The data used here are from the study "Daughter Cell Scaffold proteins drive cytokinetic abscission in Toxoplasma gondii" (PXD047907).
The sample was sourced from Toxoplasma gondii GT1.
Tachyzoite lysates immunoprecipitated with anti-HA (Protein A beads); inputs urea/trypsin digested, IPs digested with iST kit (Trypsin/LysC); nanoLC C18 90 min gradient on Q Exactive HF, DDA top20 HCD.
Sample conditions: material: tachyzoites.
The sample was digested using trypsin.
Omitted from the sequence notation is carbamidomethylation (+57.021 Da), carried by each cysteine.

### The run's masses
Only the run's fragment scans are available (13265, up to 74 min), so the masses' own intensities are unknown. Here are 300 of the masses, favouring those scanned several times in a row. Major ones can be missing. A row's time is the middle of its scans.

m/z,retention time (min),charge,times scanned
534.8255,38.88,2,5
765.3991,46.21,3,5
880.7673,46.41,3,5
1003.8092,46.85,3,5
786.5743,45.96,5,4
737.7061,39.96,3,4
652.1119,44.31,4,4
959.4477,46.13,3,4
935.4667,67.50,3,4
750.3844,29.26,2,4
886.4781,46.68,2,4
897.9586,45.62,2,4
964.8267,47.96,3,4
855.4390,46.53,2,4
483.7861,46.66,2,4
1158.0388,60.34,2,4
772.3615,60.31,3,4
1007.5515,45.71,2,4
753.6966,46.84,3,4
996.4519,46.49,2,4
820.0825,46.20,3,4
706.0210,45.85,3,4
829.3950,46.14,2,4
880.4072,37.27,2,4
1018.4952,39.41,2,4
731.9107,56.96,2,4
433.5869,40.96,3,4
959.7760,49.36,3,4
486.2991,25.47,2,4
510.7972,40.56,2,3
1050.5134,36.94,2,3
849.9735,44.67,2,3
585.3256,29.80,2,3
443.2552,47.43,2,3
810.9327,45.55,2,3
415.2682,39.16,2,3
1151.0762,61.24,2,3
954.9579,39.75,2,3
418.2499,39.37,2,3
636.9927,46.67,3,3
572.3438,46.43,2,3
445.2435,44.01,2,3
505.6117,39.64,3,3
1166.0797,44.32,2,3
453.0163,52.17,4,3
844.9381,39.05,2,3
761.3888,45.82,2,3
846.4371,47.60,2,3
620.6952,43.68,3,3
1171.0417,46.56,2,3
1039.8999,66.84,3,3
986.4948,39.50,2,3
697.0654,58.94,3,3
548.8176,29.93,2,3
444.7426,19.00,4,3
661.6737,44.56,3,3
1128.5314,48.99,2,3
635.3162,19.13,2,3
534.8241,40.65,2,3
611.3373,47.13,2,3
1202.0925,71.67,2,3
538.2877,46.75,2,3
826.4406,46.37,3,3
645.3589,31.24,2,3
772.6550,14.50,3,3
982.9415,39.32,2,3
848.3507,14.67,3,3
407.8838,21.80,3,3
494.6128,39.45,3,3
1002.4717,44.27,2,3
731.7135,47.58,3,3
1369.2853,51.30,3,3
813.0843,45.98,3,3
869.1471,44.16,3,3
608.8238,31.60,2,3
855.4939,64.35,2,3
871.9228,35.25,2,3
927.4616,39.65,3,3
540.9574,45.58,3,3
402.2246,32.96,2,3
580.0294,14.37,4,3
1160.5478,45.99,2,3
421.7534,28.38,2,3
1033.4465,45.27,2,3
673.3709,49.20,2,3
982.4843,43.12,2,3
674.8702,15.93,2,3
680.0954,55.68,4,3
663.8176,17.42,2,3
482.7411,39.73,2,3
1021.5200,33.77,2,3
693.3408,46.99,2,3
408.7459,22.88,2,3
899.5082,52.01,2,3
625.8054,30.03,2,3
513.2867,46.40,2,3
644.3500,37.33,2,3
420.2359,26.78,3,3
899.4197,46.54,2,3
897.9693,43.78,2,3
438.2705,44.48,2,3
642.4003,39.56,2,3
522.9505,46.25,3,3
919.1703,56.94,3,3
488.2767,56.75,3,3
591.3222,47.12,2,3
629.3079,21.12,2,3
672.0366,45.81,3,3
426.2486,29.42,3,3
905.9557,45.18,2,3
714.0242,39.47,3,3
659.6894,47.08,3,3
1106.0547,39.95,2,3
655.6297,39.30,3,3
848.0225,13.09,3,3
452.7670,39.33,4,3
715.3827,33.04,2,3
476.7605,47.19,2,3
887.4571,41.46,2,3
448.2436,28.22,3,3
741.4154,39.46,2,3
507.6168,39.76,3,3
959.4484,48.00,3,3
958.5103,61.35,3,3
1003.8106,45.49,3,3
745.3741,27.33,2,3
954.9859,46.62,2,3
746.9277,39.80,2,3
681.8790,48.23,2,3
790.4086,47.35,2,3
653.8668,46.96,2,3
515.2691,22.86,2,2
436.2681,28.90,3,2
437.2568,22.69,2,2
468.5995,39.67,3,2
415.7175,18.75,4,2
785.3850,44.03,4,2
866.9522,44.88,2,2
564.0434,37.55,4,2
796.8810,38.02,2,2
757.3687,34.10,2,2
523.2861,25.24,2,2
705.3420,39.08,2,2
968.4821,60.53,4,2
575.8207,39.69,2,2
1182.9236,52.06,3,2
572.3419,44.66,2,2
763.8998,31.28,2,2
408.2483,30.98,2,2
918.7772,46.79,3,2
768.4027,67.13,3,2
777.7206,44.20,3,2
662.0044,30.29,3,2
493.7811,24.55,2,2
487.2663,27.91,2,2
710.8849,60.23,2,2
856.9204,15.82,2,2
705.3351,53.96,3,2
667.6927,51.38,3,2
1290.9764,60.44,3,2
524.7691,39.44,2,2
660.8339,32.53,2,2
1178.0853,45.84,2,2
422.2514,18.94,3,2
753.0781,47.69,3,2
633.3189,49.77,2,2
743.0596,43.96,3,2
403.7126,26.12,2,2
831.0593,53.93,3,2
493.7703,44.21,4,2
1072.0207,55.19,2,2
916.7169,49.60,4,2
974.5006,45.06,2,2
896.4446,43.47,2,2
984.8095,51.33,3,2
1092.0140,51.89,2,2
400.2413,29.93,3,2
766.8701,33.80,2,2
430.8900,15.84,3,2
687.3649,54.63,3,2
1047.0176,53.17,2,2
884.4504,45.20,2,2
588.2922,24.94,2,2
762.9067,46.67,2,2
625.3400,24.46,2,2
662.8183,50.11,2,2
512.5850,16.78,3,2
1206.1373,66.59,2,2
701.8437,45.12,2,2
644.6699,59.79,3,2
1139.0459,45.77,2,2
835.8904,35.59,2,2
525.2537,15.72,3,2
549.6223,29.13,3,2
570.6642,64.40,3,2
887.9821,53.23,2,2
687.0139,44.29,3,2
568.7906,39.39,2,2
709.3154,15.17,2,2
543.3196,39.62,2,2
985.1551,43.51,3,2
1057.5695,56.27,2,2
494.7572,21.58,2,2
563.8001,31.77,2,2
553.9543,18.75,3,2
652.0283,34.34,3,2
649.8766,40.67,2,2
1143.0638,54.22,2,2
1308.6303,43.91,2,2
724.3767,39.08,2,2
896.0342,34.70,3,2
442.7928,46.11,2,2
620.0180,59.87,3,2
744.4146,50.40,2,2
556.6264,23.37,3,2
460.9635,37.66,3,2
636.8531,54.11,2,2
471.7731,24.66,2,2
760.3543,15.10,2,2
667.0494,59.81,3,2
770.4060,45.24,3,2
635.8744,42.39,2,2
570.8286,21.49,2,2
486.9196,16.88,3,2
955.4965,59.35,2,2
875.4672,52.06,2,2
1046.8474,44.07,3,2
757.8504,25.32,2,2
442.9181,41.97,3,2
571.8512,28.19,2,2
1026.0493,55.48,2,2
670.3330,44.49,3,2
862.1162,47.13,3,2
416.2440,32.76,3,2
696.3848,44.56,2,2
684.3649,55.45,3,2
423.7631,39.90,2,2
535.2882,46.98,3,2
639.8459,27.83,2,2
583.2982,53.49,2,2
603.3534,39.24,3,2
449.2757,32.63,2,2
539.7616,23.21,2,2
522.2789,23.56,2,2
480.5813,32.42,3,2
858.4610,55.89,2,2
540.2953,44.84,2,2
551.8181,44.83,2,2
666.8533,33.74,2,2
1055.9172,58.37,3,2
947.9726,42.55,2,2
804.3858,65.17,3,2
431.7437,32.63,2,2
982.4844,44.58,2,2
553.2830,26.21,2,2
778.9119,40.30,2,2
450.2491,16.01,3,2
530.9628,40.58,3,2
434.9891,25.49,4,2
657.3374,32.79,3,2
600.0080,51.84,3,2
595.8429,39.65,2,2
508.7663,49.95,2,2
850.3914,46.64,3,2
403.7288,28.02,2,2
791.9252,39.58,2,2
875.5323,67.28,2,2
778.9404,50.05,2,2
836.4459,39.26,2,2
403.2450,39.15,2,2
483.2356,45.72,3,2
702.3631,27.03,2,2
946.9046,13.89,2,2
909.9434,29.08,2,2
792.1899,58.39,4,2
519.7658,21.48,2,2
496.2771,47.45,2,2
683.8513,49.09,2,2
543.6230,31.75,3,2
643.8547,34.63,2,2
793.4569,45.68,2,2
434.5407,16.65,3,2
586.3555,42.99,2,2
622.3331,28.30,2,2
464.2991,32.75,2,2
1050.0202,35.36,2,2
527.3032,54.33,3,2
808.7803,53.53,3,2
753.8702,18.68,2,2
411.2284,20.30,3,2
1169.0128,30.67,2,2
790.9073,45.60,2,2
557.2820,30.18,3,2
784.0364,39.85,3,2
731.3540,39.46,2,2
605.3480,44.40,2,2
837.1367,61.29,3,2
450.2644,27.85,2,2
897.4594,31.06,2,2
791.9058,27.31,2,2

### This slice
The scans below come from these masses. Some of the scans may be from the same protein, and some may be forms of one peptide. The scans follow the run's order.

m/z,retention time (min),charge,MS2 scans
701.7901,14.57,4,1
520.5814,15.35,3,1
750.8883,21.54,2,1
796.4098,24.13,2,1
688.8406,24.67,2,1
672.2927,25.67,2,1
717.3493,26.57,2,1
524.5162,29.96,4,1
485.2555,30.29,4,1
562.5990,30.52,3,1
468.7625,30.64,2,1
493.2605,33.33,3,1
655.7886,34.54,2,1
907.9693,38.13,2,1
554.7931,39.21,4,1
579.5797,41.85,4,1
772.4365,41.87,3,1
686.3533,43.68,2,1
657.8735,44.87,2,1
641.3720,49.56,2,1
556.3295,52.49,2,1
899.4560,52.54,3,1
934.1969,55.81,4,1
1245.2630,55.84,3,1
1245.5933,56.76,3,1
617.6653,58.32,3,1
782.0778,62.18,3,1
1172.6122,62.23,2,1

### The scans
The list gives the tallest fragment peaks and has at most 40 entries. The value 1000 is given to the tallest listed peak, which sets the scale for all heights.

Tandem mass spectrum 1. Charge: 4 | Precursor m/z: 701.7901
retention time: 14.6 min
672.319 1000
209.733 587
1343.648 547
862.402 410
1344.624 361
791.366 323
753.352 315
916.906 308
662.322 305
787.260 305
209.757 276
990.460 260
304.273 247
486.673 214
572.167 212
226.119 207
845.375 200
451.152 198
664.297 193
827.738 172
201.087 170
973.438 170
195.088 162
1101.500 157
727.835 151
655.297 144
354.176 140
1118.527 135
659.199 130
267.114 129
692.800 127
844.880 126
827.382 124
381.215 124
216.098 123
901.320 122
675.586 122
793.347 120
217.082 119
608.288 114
Ions assigned: y3 381.215, y6 662.322, y7 791.366, y8 862.402, y9 990.460, y10 1118.527, y12 1343.648, y12^2+ 672.319, y15^2+ 844.880, y17^2+ 916.906, b2 195.088, b5 572.167, b6 659.199, b7 787.260, b8 901.320, b8^2+ 451.152, b9^2+ 486.673, y8-NH3 845.375, y9-NH3 973.438, y10-NH3 1101.500, y13-H2O^2+ 727.835, int. AE 201.087, int. SQ 216.098, int. SE 217.082, int. PQ 226.119, int. PQQ 354.176
Interpretation: GHGCCSQNAGSSEEPQQQAEGSHYAK (99%)
Source protein: Transmembrane protein (TGGT1_258820, S7W7M5)

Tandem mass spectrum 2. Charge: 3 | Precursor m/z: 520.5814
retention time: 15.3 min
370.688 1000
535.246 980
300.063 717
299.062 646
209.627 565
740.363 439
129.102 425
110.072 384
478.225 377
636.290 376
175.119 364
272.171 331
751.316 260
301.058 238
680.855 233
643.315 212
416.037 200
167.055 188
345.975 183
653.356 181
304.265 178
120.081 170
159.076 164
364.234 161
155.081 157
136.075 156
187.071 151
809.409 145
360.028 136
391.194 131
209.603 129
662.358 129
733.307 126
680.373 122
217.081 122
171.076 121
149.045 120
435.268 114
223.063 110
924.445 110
Ions assigned: y1 175.119, y3 391.194, y4 478.225, y5 535.246, y6 636.290, y7 751.316, b3 364.234, b4 435.268, b7 680.373, b8 809.409, b9 924.445, y7-H2O 733.307, b7-H2O 662.358, imm(H) 110.072
Interpretation: LLHASSAEDTGSSER (99%)
Source protein: RNA polymerase III RPC4 (TGGT1_219600, S7WAH3)

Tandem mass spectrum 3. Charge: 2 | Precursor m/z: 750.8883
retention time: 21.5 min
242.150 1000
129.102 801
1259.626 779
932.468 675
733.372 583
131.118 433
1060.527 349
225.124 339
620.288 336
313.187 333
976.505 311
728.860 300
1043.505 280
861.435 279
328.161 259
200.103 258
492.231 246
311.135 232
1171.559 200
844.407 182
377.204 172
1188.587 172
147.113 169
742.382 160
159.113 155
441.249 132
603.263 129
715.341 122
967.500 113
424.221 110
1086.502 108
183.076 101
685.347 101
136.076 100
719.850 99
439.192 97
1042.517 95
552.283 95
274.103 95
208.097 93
Ions assigned: y1 147.113, y3 377.204, y4 492.231, y5 620.288, y6 733.372, y7 861.435, y8 932.468, y9 1060.527, y10 1188.587, y11 1259.626, b2 242.150, b3 313.187, b4 441.249, y1-H2O 129.102, y5-NH3 603.263, y7-NH3 844.407, y9-H2O 1042.517, y9-NH3 1043.505, y10-NH3 1171.559, b2-NH3 225.124, b4-NH3 424.221, b5-NH3 552.283, int. QA 200.103, int. QAQ 328.161
Interpretation: LQAQQAQLQDTEK (99%)
Source protein: Exportin-5 C-terminal domain-containing protein (TGGT1_288460, S7UPH0)

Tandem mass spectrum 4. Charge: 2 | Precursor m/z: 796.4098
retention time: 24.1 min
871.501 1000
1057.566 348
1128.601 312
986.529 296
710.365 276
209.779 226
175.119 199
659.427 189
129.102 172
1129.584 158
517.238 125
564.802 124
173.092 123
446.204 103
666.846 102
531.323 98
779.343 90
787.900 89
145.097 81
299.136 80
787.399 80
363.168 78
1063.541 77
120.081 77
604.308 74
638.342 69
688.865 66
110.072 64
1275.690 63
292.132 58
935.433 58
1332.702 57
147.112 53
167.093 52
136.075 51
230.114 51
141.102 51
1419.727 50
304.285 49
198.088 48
Ions assigned: y1 175.119, y5 531.323, y6 659.427, y8 871.501, y9 986.529, y10 1057.566, y11 1128.601, y11^2+ 564.802, y12^2+ 638.342, y13 1332.702, y13^2+ 666.846, y14 1419.727, y14^2+ 710.365, b2 173.092, b4-H2O 299.136, b5-H2O 446.204, b6-H2O 517.238, a2 145.097, precursor-H2O^2+ 787.399, precursor-NH3^2+ 787.900, int. SGF 292.132, int. ASGF 363.168, imm(F) 120.081
Interpretation: TASGFAADPDKSAVVR (99%)
Source protein: Sporozoite protein with an altered thrombospondin repeat SPATR (TGGT1_293900, A0A125YR88)

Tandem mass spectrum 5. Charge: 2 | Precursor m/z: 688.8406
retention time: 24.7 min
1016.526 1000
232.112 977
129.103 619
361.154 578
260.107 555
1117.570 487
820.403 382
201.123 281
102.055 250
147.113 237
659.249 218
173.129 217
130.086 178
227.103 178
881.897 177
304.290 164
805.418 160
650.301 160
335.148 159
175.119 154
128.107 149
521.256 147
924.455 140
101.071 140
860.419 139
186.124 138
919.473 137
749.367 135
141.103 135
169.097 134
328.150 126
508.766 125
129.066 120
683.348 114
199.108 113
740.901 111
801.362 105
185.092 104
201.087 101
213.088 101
Ions assigned: y1 147.113, y5 521.256, y6 650.301, y7 749.367, y8 820.403, y9 919.473, y10 1016.526, y10^2+ 508.766, y11 1117.570, b2 260.107, b3 361.154, y1-H2O 129.103, y1-NH3 130.086, a2 232.112, int. VT-CO 173.129, int. TP 199.108, int. VT 201.123, imm(E) 102.055
Interpretation: CVTPVAVETGSEK (99%)
Source protein: Bifunctional protein FolC subfamily protein (TGGT1_271350, S7WCZ6)

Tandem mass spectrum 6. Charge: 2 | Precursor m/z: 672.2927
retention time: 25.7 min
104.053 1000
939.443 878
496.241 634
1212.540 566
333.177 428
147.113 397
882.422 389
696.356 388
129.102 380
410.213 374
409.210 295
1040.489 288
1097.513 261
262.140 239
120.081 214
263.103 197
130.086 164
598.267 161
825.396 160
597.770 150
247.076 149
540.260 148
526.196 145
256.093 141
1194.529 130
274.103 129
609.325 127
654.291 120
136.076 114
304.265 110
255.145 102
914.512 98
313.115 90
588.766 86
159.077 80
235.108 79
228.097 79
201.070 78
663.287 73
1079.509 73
Ions assigned: y1 147.113, y3 333.177, y4 496.241, y5 609.325, y6 696.356, y7 825.396, y8 882.422, y9 939.443, y10 1040.489, y11 1097.513, y12 1212.540, b2 247.076, y1-H2O 129.102, y1-NH3 130.086, y11-H2O 1079.509, y11-H2O^2+ 540.260, y12-H2O 1194.529, y12-H2O^2+ 597.770, precursor-H2O^2+ 663.287, int. GT 159.077, int. N(+0.98)GT-H2O 256.093, int. N(+0.98)GT 274.103, imm(M) 104.053, imm(Y) 136.076, y12-H2O^2+ isotope 598.267
Interpretation: MN(+0.98)GTGGESIYGEK (99%)
Source protein: peptidylprolyl isomerase (TGGT1_205700, A0A125YTE9)

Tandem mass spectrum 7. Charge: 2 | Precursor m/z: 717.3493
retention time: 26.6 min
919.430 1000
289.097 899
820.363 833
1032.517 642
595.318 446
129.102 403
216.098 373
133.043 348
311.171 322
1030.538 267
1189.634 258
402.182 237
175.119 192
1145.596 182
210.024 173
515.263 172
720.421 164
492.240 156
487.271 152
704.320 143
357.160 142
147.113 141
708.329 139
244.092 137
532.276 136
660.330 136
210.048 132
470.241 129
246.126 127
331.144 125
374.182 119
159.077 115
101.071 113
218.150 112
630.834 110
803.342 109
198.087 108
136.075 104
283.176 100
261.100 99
Ions assigned: y1 147.113, y2 218.150, y5 532.276, y6 660.330, y7 820.363, y8 919.430, y9 1032.517, y10 1145.596, b3 289.097, b4 402.182, b5 515.263, y1-H2O 129.102, y7-NH3 803.342, a2 101.071, a3 261.100, a5 487.271, int. GCL 331.144, imm(C(cam)) 133.043
Interpretation: AGCLLVCQNAEAK (99%)
Source protein: Exportin-5 C-terminal domain-containing protein (TGGT1_288460, S7UPH0)

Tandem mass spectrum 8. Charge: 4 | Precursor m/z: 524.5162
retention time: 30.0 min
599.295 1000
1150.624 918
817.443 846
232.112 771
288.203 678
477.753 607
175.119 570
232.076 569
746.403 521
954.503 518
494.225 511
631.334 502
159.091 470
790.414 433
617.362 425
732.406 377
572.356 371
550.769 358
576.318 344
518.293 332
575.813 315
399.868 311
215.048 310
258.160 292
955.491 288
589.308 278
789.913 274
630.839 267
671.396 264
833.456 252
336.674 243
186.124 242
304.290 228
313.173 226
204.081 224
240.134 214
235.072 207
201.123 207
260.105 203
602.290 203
Ions assigned: y1 175.119, y2 288.203, y4 518.293, y5 617.362, y6 746.403, y7 817.443, y8 954.503, y8^2+ 477.753, y10 1150.624, y10^2+ 575.813, y13^2+ 732.406, y14^2+ 789.913, b2 232.076, y11-H2O^2+ 630.839, y11-NH3^2+ 631.334, a2 204.081, int. GK 186.124, int. VT 201.123, int. CV-CO 232.112, int. CV 260.105, imm(W) 159.091, y10^2+ isotope 576.318, y14^2+ isotope 790.414
Interpretation: ACVWDGKQPVHAEVTELR (99%)
Source protein: Sporozoite protein with an altered thrombospondin repeat SPATR (TGGT1_293900, A0A125YR88)

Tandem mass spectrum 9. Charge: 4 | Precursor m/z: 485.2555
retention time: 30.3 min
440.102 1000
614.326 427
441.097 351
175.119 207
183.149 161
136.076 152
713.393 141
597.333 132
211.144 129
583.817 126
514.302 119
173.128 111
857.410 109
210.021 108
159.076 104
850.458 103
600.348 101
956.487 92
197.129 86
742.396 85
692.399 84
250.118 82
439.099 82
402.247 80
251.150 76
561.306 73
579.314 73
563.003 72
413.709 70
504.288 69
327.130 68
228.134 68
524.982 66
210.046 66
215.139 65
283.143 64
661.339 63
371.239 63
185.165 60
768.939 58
Ions assigned: y1 175.119, y3 402.247, y5 614.326, y6 713.393, y7 850.458, b2 159.076, int. PDN 327.130
Interpretation: ASEKETESLIHVPDNIR (90%)
Source protein: Bifunctional protein FolC subfamily protein (TGGT1_271350, S7WCZ6)

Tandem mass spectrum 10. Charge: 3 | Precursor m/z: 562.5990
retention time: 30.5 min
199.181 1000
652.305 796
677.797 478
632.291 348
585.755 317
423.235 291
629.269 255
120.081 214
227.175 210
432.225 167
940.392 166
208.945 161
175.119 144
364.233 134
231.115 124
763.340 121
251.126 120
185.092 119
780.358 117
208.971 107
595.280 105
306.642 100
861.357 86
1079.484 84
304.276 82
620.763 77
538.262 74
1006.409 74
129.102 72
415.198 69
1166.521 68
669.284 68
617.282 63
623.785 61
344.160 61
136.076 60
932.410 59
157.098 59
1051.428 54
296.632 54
Ions assigned: y1 175.119, y3 423.235, y4 538.262, y5 595.280, y6 652.305, y7 780.358, y8 940.392, b2 227.175, y7-NH3 763.340, a2 199.181, imm(F) 120.081
Interpretation: IIPQFM(+15.99)CQGGDFTR (98%)
Source protein: peptidylprolyl isomerase (TGGT1_205700, A0A125YTE9)

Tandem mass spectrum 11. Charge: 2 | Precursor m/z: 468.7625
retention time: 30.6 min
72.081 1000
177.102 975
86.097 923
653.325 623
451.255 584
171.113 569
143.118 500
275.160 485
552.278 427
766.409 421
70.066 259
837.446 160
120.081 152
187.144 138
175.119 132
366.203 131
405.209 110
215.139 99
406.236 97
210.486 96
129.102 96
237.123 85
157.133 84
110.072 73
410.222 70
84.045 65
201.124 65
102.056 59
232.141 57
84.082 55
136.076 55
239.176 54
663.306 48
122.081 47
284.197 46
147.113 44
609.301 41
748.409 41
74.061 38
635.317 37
Ions assigned: y1 175.119, y3 405.209, y4 552.278, y5 653.325, y6 766.409, y7 837.446, b2 171.113, b3 284.197, y5-H2O 635.317, y7-H2O^2+ 410.222, a2 143.118, int. LT-CO 187.144, int. LT 215.139, imm(V) 72.081, imm(T) 74.061, imm(E-H2O) 84.045, imm(L/I) 86.097, imm(E) 102.056, imm(F) 120.081
Interpretation: VALTFETR (99%)
Source protein: RNA recognition motif-containing protein (TGGT1_305850, A0A125YMV7)

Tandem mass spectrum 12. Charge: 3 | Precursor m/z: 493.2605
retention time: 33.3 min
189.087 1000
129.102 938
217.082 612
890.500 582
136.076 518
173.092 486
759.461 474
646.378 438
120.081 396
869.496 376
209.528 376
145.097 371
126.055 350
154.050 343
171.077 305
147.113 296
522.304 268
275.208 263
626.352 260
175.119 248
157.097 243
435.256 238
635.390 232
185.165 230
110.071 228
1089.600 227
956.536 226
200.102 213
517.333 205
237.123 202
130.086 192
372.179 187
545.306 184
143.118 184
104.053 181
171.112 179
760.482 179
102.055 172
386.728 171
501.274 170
Ions assigned: y1 175.119, y4 522.304, y5 635.390, y6^2+ 386.728, y7 869.496, y7^2+ 435.256, y8 956.536, b2 157.097, a2 129.102, imm(H) 110.071, imm(F) 120.081, imm(Y) 136.076
Interpretation: VGTYTSPHILSFR (90%)
Source protein: Bifunctional protein FolC subfamily protein (TGGT1_271350, S7WCZ6)
Apparently also in the isolation window: SETAAQMLEEIKK/3 at m/z 493.26, with y1 147.113, b2 217.082, y2 275.208, y4 517.333, y5 646.378, y6 759.461, y7 890.500, y9 1089.600

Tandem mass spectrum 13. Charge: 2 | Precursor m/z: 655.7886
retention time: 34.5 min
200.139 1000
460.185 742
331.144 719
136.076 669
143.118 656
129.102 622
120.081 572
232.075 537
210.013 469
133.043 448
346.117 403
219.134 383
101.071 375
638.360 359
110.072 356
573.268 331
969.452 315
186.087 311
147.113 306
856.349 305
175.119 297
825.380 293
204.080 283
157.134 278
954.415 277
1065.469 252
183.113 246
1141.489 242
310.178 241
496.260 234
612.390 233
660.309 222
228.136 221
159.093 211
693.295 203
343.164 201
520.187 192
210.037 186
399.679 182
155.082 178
Ions assigned: y2 219.134, b2 232.075, b3 331.144, b4 460.185, b5 573.268, b6 660.309, a1 133.043, a2 204.080, int. CGQ 346.117, imm(Q) 101.071
Interpretation: CAVEISSCGQLS (99%)
Source protein: peptidylprolyl isomerase (TGGT1_205700, A0A125YTE9)

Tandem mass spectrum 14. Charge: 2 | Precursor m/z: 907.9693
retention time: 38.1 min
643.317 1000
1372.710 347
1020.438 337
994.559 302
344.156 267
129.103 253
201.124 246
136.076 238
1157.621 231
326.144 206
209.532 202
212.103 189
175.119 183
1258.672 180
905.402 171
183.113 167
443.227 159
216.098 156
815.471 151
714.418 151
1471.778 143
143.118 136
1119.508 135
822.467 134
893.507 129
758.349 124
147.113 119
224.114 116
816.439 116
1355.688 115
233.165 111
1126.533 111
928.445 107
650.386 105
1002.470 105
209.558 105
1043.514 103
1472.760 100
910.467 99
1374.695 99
Ions assigned: y1 147.113, y5 650.386, y7 822.467, y8 893.507, y9 994.559, y10 1157.621, y11 1258.672, y12 1372.710, y13 1471.778, b2 216.098, b3 344.156, b4 443.227, y1-H2O 129.103, y12-NH3 1355.688, b3-H2O 326.144, b8-NH3 905.402, imm(Y) 136.076
Interpretation: NTQVNTYTATAYQVLK (99%)
Source protein: Exportin-5 C-terminal domain-containing protein (TGGT1_288460, S7UPH0)

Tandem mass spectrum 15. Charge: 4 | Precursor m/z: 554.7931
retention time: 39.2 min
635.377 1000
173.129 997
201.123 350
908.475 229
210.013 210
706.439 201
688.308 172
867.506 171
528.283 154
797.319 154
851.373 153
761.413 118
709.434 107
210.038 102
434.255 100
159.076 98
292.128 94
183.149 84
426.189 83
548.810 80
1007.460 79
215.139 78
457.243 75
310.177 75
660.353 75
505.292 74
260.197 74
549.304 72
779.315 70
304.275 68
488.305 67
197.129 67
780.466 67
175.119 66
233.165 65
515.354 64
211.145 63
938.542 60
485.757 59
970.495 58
Ions assigned: y3^2+ 173.129, y5 515.354, y7 709.434, y8 780.466, y9 867.506, y9^2+ 434.255, y10 938.542, y11^2+ 505.292, y12^2+ 548.810, b7 797.319, b9 1007.460, b7-H2O 779.315, a2 159.076, int. PL-CO 183.149, int. LS 201.123, int. PL 211.145
Interpretation: ADEGHWTPLLSAASAGHLGVVK (90%)
Source protein: Ankyrin repeat-containing protein (TGGT1_219210, S7V1L4)

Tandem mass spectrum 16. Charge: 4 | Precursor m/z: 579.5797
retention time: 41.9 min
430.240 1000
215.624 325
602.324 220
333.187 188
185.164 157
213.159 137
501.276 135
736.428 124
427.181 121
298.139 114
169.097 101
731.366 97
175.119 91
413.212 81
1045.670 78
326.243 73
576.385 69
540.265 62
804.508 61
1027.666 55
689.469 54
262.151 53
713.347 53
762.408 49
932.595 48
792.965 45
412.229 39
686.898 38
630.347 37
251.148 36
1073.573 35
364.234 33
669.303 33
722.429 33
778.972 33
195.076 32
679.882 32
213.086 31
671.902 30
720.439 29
Ions assigned: y1 175.119, y2 262.151, y3 333.187, y4 430.240, y4^2+ 215.624, y5 501.276, y6 602.324, y7 731.366, b2 213.159, b3 326.243, b5 576.385, b6 689.469, b8 932.595, b9 1045.670, b12^2+ 671.902, b13^2+ 736.428, b14^2+ 792.965, y4-H2O 412.229, y4-NH3 413.212, b9-H2O 1027.666, a2 185.164, int. PA 169.097, int. LH 251.148, int. PAE 298.139, int. LLH 364.234, int. PAEE 427.181, int. PAEEL 540.265, int. PAEELE 669.303
Interpretation: VLLLHLDKLPAEELETAPASR (99%)
Source protein: Sporozoite protein with an altered thrombospondin repeat SPATR (TGGT1_293900, A0A125YR88)

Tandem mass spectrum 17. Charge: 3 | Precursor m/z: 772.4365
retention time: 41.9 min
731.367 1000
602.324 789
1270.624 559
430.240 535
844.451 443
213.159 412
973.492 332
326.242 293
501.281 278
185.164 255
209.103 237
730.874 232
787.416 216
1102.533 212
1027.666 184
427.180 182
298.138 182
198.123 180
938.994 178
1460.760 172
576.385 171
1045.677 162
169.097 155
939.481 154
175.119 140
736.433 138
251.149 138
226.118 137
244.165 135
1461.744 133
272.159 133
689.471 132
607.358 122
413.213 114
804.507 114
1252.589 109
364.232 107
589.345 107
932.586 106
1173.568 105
The same neutral mass as scan 16, at another charge and at about the same time. Recurring here: scan 16's b8, b9, b13^2+, y1, y4, y5, y6 and y7.
Ions assigned: y1 175.119, y4 430.240, y5 501.281, y6 602.324, y7 731.367, y8 844.451, y9 973.492, y10 1102.533, y11 1173.568, y12 1270.624, y17^2+ 938.994, b2 213.159, b3 326.242, b5 576.385, b6 689.471, b7 804.507, b8 932.586, b9 1045.677, b13^2+ 736.433, y4-NH3 413.213, b9-H2O 1027.666, a2 185.164, int. PA 169.097, int. LH 251.149, int. PAE 298.138, int. LLH 364.232, int. PAEE 427.180
Interpretation: VLLLHLDKLPAEELETAPASR (99%)
Source protein: Sporozoite protein with an altered thrombospondin repeat SPATR (TGGT1_293900, A0A125YR88)

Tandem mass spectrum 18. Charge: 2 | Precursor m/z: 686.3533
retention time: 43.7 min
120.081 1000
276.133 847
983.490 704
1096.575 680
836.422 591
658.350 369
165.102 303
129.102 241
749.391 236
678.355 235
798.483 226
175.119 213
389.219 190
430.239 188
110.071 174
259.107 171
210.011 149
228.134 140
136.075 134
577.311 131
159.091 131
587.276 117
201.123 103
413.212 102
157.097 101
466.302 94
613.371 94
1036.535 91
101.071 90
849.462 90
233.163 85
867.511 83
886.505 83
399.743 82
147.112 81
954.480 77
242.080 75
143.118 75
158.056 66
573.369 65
Ions assigned: y1 175.119, y4 430.239, y5 577.311, y6 678.355, y7 749.391, y8 836.422, y9 983.490, y10 1096.575, b2 276.133, b3 389.219, y4-NH3 413.212, b2-NH3 259.107, imm(Q) 101.071, imm(F) 120.081
Interpretation: FQLFSATFPSAR (99%)
Source protein: Exportin-5 C-terminal domain-containing protein (TGGT1_288460, S7UPH0)

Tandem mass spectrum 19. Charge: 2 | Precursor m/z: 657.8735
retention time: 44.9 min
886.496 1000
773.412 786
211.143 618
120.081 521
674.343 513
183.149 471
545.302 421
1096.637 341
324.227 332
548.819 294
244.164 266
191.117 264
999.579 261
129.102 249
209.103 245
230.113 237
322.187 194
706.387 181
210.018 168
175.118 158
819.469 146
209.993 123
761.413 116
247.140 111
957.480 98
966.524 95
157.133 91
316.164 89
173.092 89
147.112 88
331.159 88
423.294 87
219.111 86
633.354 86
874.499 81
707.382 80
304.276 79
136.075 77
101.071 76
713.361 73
Ions assigned: y1 175.118, y5 545.302, y6 674.343, y7 773.412, y8 886.496, y9 999.579, y10 1096.637, y10^2+ 548.819, b2 219.111, b3 316.164, a2 191.117, int. PL-CO 183.149, int. PL 211.143, int. PLL 324.227, int. PLLV 423.294, imm(F) 120.081
Interpretation: AFPLLVEGALER (99%)
Source protein: Exportin-5 C-terminal domain-containing protein (TGGT1_288460, S7UPH0)

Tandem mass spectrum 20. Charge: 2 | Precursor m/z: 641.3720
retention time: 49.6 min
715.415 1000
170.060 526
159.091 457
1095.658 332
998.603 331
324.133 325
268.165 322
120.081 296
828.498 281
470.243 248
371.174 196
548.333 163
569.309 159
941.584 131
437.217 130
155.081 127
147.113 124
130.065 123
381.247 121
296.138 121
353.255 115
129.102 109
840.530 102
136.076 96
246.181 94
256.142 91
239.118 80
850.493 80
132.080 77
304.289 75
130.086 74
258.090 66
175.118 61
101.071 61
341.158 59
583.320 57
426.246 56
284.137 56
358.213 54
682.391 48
Ions assigned: y1 147.113, y2 246.181, y6 715.415, y6^2+ 358.213, y7 828.498, y8 941.584, y9 998.603, y10 1095.658, y10^2+ 548.333, b2 284.137, b3 341.158, y1-H2O 129.102, y1-NH3 130.086, a2 256.142, int. PG 155.081, int. PC 258.090, int. PGL 268.165, int. LPC 371.174, int. PGLL 381.247, int. PCLV 470.243, int. PCLVV 569.309, imm(W) 159.091
Interpretation: WPGLLPCLVVK (99%)
Source protein: Exportin-5 C-terminal domain-containing protein (TGGT1_288460, S7UPH0)

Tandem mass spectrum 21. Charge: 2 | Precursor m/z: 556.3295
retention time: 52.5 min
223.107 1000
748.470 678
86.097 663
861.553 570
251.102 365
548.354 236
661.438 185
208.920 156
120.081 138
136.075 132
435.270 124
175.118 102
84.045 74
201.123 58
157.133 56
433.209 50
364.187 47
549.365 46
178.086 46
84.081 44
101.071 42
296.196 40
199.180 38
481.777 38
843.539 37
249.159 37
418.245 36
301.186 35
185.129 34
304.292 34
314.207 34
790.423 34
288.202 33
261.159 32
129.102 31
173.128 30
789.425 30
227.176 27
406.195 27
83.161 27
Ions assigned: y1 175.118, y2 288.202, y3 435.270, y4 548.354, y5 661.438, y6 748.470, y7 861.553, b2 251.102, b3 364.187, y3-NH3 418.245, y7-H2O 843.539, b4-H2O 433.209, a2 223.107, int. LS-CO 173.128, int. LL-CO 199.180, int. LS 201.123, int. LL 227.176, int. LF 261.159, int. LSL-H2O 296.196, int. LSL 314.207, imm(L/I) 86.097, imm(F) 120.081, imm(Y) 136.075
Interpretation: SYLSLLFLR (99%)
Source protein: Exportin-5 C-terminal domain-containing protein (TGGT1_288460, S7UPH0)

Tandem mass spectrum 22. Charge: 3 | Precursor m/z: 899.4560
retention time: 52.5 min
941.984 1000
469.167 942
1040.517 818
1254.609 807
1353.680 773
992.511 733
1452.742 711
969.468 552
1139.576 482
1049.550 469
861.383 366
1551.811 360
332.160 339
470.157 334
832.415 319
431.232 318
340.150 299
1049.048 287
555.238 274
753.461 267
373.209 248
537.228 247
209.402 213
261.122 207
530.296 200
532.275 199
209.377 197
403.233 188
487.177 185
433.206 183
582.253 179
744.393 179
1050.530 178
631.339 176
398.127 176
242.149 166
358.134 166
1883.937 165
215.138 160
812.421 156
Ions assigned: y7 832.415, y8 969.468, y9 1040.517, y10 1139.576, y11 1254.609, y12 1353.680, y13 1452.742, y14 1551.811, y17^2+ 941.984, y18^2+ 992.511, y19^2+ 1049.048, b5 487.177, b4-H2O 398.127, b5-H2O 469.167, b5-NH3 470.157, b6-H2O 582.253, int. LT 215.138, int. PY 261.122, int. PYA 332.160, int. DGNA 358.134, int. TPYA 433.206, int. PYAVV 530.296, y19^2+ isotope 1049.550
Interpretation: EDGNALLTPYAVVVDVAHNETAIER (99%)
Source protein: Bifunctional protein FolC subfamily protein (TGGT1_271350, S7WCZ6)

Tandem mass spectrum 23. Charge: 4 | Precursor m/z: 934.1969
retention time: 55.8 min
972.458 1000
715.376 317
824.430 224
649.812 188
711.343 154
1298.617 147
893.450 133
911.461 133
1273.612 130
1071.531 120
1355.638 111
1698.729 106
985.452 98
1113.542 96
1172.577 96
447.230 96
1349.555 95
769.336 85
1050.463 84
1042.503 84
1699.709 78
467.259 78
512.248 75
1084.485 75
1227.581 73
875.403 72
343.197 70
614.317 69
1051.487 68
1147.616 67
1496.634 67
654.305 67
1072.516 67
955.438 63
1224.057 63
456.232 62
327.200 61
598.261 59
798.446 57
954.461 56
Ions assigned: y6 715.376, y7 875.403, y8 972.458, y9 1071.531, y10 1172.577, y11 1273.612, b5 598.261, b6 711.343, b7 824.430, b8 911.461, b8^2+ 456.232, b9 1042.503, b10 1113.542, b11 1227.581, b12 1298.617, b12^2+ 649.812, b13 1355.638, y8-NH3 955.438, b8-H2O 893.450, b8-H2O^2+ 447.230, int. PWLD 512.248, int. PCPWL 654.305, int. PCPWLD 769.336
Interpretation: HSEPFLLSMANAGPNTNGSQFFITTVPCPWLDGK (90%)
Source protein: peptidylprolyl isomerase (TGGT1_205700, A0A125YTE9)

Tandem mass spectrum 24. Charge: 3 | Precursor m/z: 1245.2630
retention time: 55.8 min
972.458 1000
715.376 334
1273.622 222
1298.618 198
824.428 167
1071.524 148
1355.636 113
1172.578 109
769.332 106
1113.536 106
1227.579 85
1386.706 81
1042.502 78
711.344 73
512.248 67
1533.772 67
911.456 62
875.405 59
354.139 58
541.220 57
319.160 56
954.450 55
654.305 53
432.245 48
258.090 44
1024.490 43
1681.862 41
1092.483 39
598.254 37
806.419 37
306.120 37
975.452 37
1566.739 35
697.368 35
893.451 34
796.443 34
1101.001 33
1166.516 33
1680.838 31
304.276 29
The same neutral mass as scan 23, in a different charge state and at about the same time. Recurring here: scan 23's b12, b13, y6, y7, y8, y9, y10 and y11.
Ions assigned: y3 319.160, y4 432.245, y6 715.376, y7 875.405, y8 972.458, y9 1071.524, y10 1172.578, y11 1273.622, y12 1386.706, y13 1533.772, y14 1680.838, b3 354.139, b5 598.254, b6 711.344, b7 824.428, b8 911.456, b9 1042.502, b10 1113.536, b11 1227.579, b12 1298.618, b13 1355.636, b15 1566.739, b21^2+ 1101.001, y6-H2O 697.368, y8-H2O 954.450, b7-H2O 806.419, b8-H2O 893.451, b9-H2O 1024.490, b21-NH3^2+ 1092.483, int. PC 258.090, int. PWLD 512.248, int. PCPW 541.220, int. PCPWL 654.305, int. PCPWLD 769.332
Interpretation: HSEPFLLSMANAGPNTNGSQFFITTVPCPWLDGK (99%)
Source protein: peptidylprolyl isomerase (TGGT1_205700, A0A125YTE9)

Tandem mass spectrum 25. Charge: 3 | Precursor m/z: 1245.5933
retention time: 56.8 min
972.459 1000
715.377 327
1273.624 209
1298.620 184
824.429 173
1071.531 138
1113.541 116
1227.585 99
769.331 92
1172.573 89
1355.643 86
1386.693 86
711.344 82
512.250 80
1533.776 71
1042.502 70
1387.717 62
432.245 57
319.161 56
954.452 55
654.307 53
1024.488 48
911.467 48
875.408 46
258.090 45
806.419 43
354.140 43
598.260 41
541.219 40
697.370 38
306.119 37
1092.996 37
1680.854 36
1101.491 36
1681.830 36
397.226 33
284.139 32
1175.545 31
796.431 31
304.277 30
Relative to scan 24, the neutral mass is about 0.99 Da heavier. Recurring here: that scan's y7, y8, y9, y10, y11, y12, y13 and y14. Moved by the same mass, divided by the ion's charge: scan 24's b21^2+ to 1101.491.
Ions assigned: y3 319.161, y4 432.245, y6 715.377, y7 875.408, y8 972.459, y9 1071.531, y10 1172.573, y11 1273.624, y12 1386.693, y13 1533.776, y14 1680.854, b3 354.140, b5 598.260, b6 711.344, b7 824.429, b8 911.467, b9 1042.502, b10 1113.541, b11 1227.585, b12 1298.620, b13 1355.643, b21^2+ 1101.491, y6-H2O 697.370, y8-H2O 954.452, b7-H2O 806.419, b9-H2O 1024.488, b21-NH3^2+ 1092.996, a7 796.431, int. PC 258.090, int. PW 284.139, int. PWL 397.226, int. PWLD 512.250, int. PCPW 541.219, int. PCPWL 654.307, int. PCPWLD 769.331
Interpretation: HSEPFLLSMANAGPNTN(+0.98)GSQFFITTVPCPWLDGK (70%); or HSEPFLLSMANAGPN(+0.98)TNGSQFFITTVPCPWLDGK (15%); or anything else (15%)
Source protein: peptidylprolyl isomerase (TGGT1_205700, A0A125YTE9)

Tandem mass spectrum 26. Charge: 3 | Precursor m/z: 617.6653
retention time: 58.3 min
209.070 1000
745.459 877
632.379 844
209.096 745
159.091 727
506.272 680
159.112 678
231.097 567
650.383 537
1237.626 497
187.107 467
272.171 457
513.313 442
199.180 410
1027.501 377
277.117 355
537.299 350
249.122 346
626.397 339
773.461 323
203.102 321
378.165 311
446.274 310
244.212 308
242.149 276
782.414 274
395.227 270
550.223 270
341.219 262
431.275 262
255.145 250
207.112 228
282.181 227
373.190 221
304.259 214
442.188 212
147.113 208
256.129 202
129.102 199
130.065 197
Ions assigned: y2 272.171, y4 506.272, y6 782.414, y8 1027.501, y10 1237.626, b2 187.107, y2-NH3 255.145, b3-H2O 256.129, a2 159.112
Interpretation: SVSVLQPLMNYLSFPR (90%)
Source protein: Bifunctional protein FolC subfamily protein (TGGT1_271350, S7WCZ6)
Apparently also in the isolation window: LINVVDELRDVGLQQFIQLPR/4 at m/z 617.10, with b3 341.219, y4 513.313, y5 626.397, y6 773.461

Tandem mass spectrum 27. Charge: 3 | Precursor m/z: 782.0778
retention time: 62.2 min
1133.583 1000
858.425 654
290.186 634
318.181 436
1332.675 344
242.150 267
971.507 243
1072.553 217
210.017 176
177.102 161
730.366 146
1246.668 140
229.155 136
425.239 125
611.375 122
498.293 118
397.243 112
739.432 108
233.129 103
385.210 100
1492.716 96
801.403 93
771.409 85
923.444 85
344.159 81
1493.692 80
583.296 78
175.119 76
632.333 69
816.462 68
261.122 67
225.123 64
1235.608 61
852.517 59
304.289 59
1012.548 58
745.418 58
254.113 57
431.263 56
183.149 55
Ions assigned: y1 175.119, y4 583.296, y5 730.366, y6 801.403, y7 858.425, y8 971.507, y9 1072.553, y10 1235.608, y11 1332.675, y12 1492.716, b2 242.150, b7 739.432, b8 852.517, b9 1012.548, b2-NH3 225.123, int. PSSL 385.210, int. PSSLL 498.293, int. PSSLLL 611.375
Interpretation: LQPSSLLLCPYTLGAFNFFR (99%)
Source protein: Exportin-5 C-terminal domain-containing protein (TGGT1_288460, S7UPH0)

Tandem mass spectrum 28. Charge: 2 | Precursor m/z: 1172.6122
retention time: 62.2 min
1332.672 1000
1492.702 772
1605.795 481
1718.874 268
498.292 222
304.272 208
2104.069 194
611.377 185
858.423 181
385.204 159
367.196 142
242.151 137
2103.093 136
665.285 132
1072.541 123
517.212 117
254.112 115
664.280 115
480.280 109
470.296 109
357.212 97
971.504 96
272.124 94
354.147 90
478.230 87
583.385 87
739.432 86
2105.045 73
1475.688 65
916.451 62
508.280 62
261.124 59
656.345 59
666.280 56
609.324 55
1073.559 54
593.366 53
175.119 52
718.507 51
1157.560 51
The same neutral mass as scan 27, in a different charge state and at about the same time. Recurring here: that scan's b2, b7, y1, y7, y8, y9, y11 and y12.
Ions assigned: y1 175.119, y7 858.423, y8 971.504, y9 1072.541, y11 1332.672, y12 1492.702, y13 1605.795, y14 1718.874, y18 2103.093, b2 242.151, b7 739.432, y12-NH3 1475.688, b6-NH3 609.324, int. PSS-H2O 254.112, int. PY 261.124, int. PSS 272.124, int. PSSLL 498.292, int. PSSLLL 611.377
Interpretation: LQPSSLLLCPYTLGAFNFFR (90%)
Source protein: Exportin-5 C-terminal domain-containing protein (TGGT1_288460, S7UPH0)

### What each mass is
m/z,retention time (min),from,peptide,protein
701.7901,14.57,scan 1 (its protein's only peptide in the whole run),GHGCCSQNAGSSEEPQQQAEGSHYAK,Transmembrane protein (S7W7M5) (rests on one peptide)
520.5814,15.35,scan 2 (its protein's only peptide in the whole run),LLHASSAEDTGSSER,RNA polymerase III RPC4 (S7WAH3) (rests on one peptide)
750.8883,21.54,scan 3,LQAQQAQLQDTEK,Exportin-5 C-terminal domain-containing protein (S7UPH0)
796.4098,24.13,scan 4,TASGFAADPDKSAVVR,Sporozoite protein with an altered thrombospondin repeat SPATR (A0A125YR88)
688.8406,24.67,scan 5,CVTPVAVETGSEK,Bifunctional protein FolC subfamily protein (S7WCZ6)
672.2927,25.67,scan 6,MN(+0.98)GTGGESIYGEK,peptidylprolyl isomerase (A0A125YTE9)
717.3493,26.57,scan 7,AGCLLVCQNAEAK,Exportin-5 C-terminal domain-containing protein (S7UPH0)
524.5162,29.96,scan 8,ACVWDGKQPVHAEVTELR,Sporozoite protein with an altered thrombospondin repeat SPATR (A0A125YR88)
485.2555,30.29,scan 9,ASEKETESLIHVPDNIR,Bifunctional protein FolC subfamily protein (S7WCZ6)
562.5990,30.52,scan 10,IIPQFM(+15.99)CQGGDFTR,peptidylprolyl isomerase (A0A125YTE9)
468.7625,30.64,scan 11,VALTFETR,RNA recognition motif-containing protein (A0A125YMV7)
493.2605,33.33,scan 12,VGTYTSPHILSFR,Bifunctional protein FolC subfamily protein (S7WCZ6)
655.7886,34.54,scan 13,CAVEISSCGQLS,peptidylprolyl isomerase (A0A125YTE9)
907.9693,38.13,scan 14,NTQVNTYTATAYQVLK,Exportin-5 C-terminal domain-containing protein (S7UPH0)
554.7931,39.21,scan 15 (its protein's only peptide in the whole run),ADEGHWTPLLSAASAGHLGVVK,Ankyrin repeat-containing protein (S7V1L4) (rests on one peptide)
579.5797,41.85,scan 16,VLLLHLDKLPAEELETAPASR,Sporozoite protein with an altered thrombospondin repeat SPATR (A0A125YR88)
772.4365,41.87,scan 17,VLLLHLDKLPAEELETAPASR,Sporozoite protein with an altered thrombospondin repeat SPATR (A0A125YR88)
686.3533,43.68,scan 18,FQLFSATFPSAR,Exportin-5 C-terminal domain-containing protein (S7UPH0)
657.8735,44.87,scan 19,AFPLLVEGALER,Exportin-5 C-terminal domain-containing protein (S7UPH0)
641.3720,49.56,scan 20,WPGLLPCLVVK,Exportin-5 C-terminal domain-containing protein (S7UPH0)
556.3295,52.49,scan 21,SYLSLLFLR,Exportin-5 C-terminal domain-containing protein (S7UPH0)
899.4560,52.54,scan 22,EDGNALLTPYAVVVDVAHNETAIER,Bifunctional protein FolC subfamily protein (S7WCZ6)
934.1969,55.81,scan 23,HSEPFLLSMANAGPNTNGSQFFITTVPCPWLDGK,peptidylprolyl isomerase (A0A125YTE9)
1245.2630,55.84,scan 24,HSEPFLLSMANAGPNTNGSQFFITTVPCPWLDGK,peptidylprolyl isomerase (A0A125YTE9)
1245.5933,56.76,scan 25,HSEPFLLSMANAGPNTN(+0.98)GSQFFITTVPCPWLDGK (site uncertain),peptidylprolyl isomerase (A0A125YTE9)
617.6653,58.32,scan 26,SVSVLQPLMNYLSFPR,Bifunctional protein FolC subfamily protein (S7WCZ6)
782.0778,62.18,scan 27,LQPSSLLLCPYTLGAFNFFR,Exportin-5 C-terminal domain-containing protein (S7UPH0)
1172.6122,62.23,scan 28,LQPSSLLLCPYTLGAFNFFR,Exportin-5 C-terminal domain-containing protein (S7UPH0)

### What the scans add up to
- Scans 3, 7, 14, 18, 19, 20, 21, 27 and 28: 8 peptides of Exportin-5 C-terminal domain-containing protein (TGGT1_288460, S7UPH0). These scans cover residues 63-74, 200-210, 480-491, 541-549, 598-610, 975-987, 1661-1676 and 1694-1713 of its 1816 residues.
- Scans 4, 8, 16 and 17: 3 peptides of Sporozoite protein with an altered thrombospondin repeat SPATR (TGGT1_293900, A0A125YR88). These scans cover residues 193-208, 291-311 and 510-527 of its 534 residues.
- Scans 5, 9, 12, 22 and 26: 5 peptides of Bifunctional protein FolC subfamily protein (TGGT1_271350, S7WCZ6). These scans cover residues 74-86, 328-352, 377-392, 458-474 and 538-550 of its 553 residues.
- Scans 6, 10, 13, 23, 24 and 25: 4 peptides of peptidylprolyl isomerase (TGGT1_205700, A0A125YTE9). These scans cover residues 239-265, 275-308 and 337-348 of its 348 residues.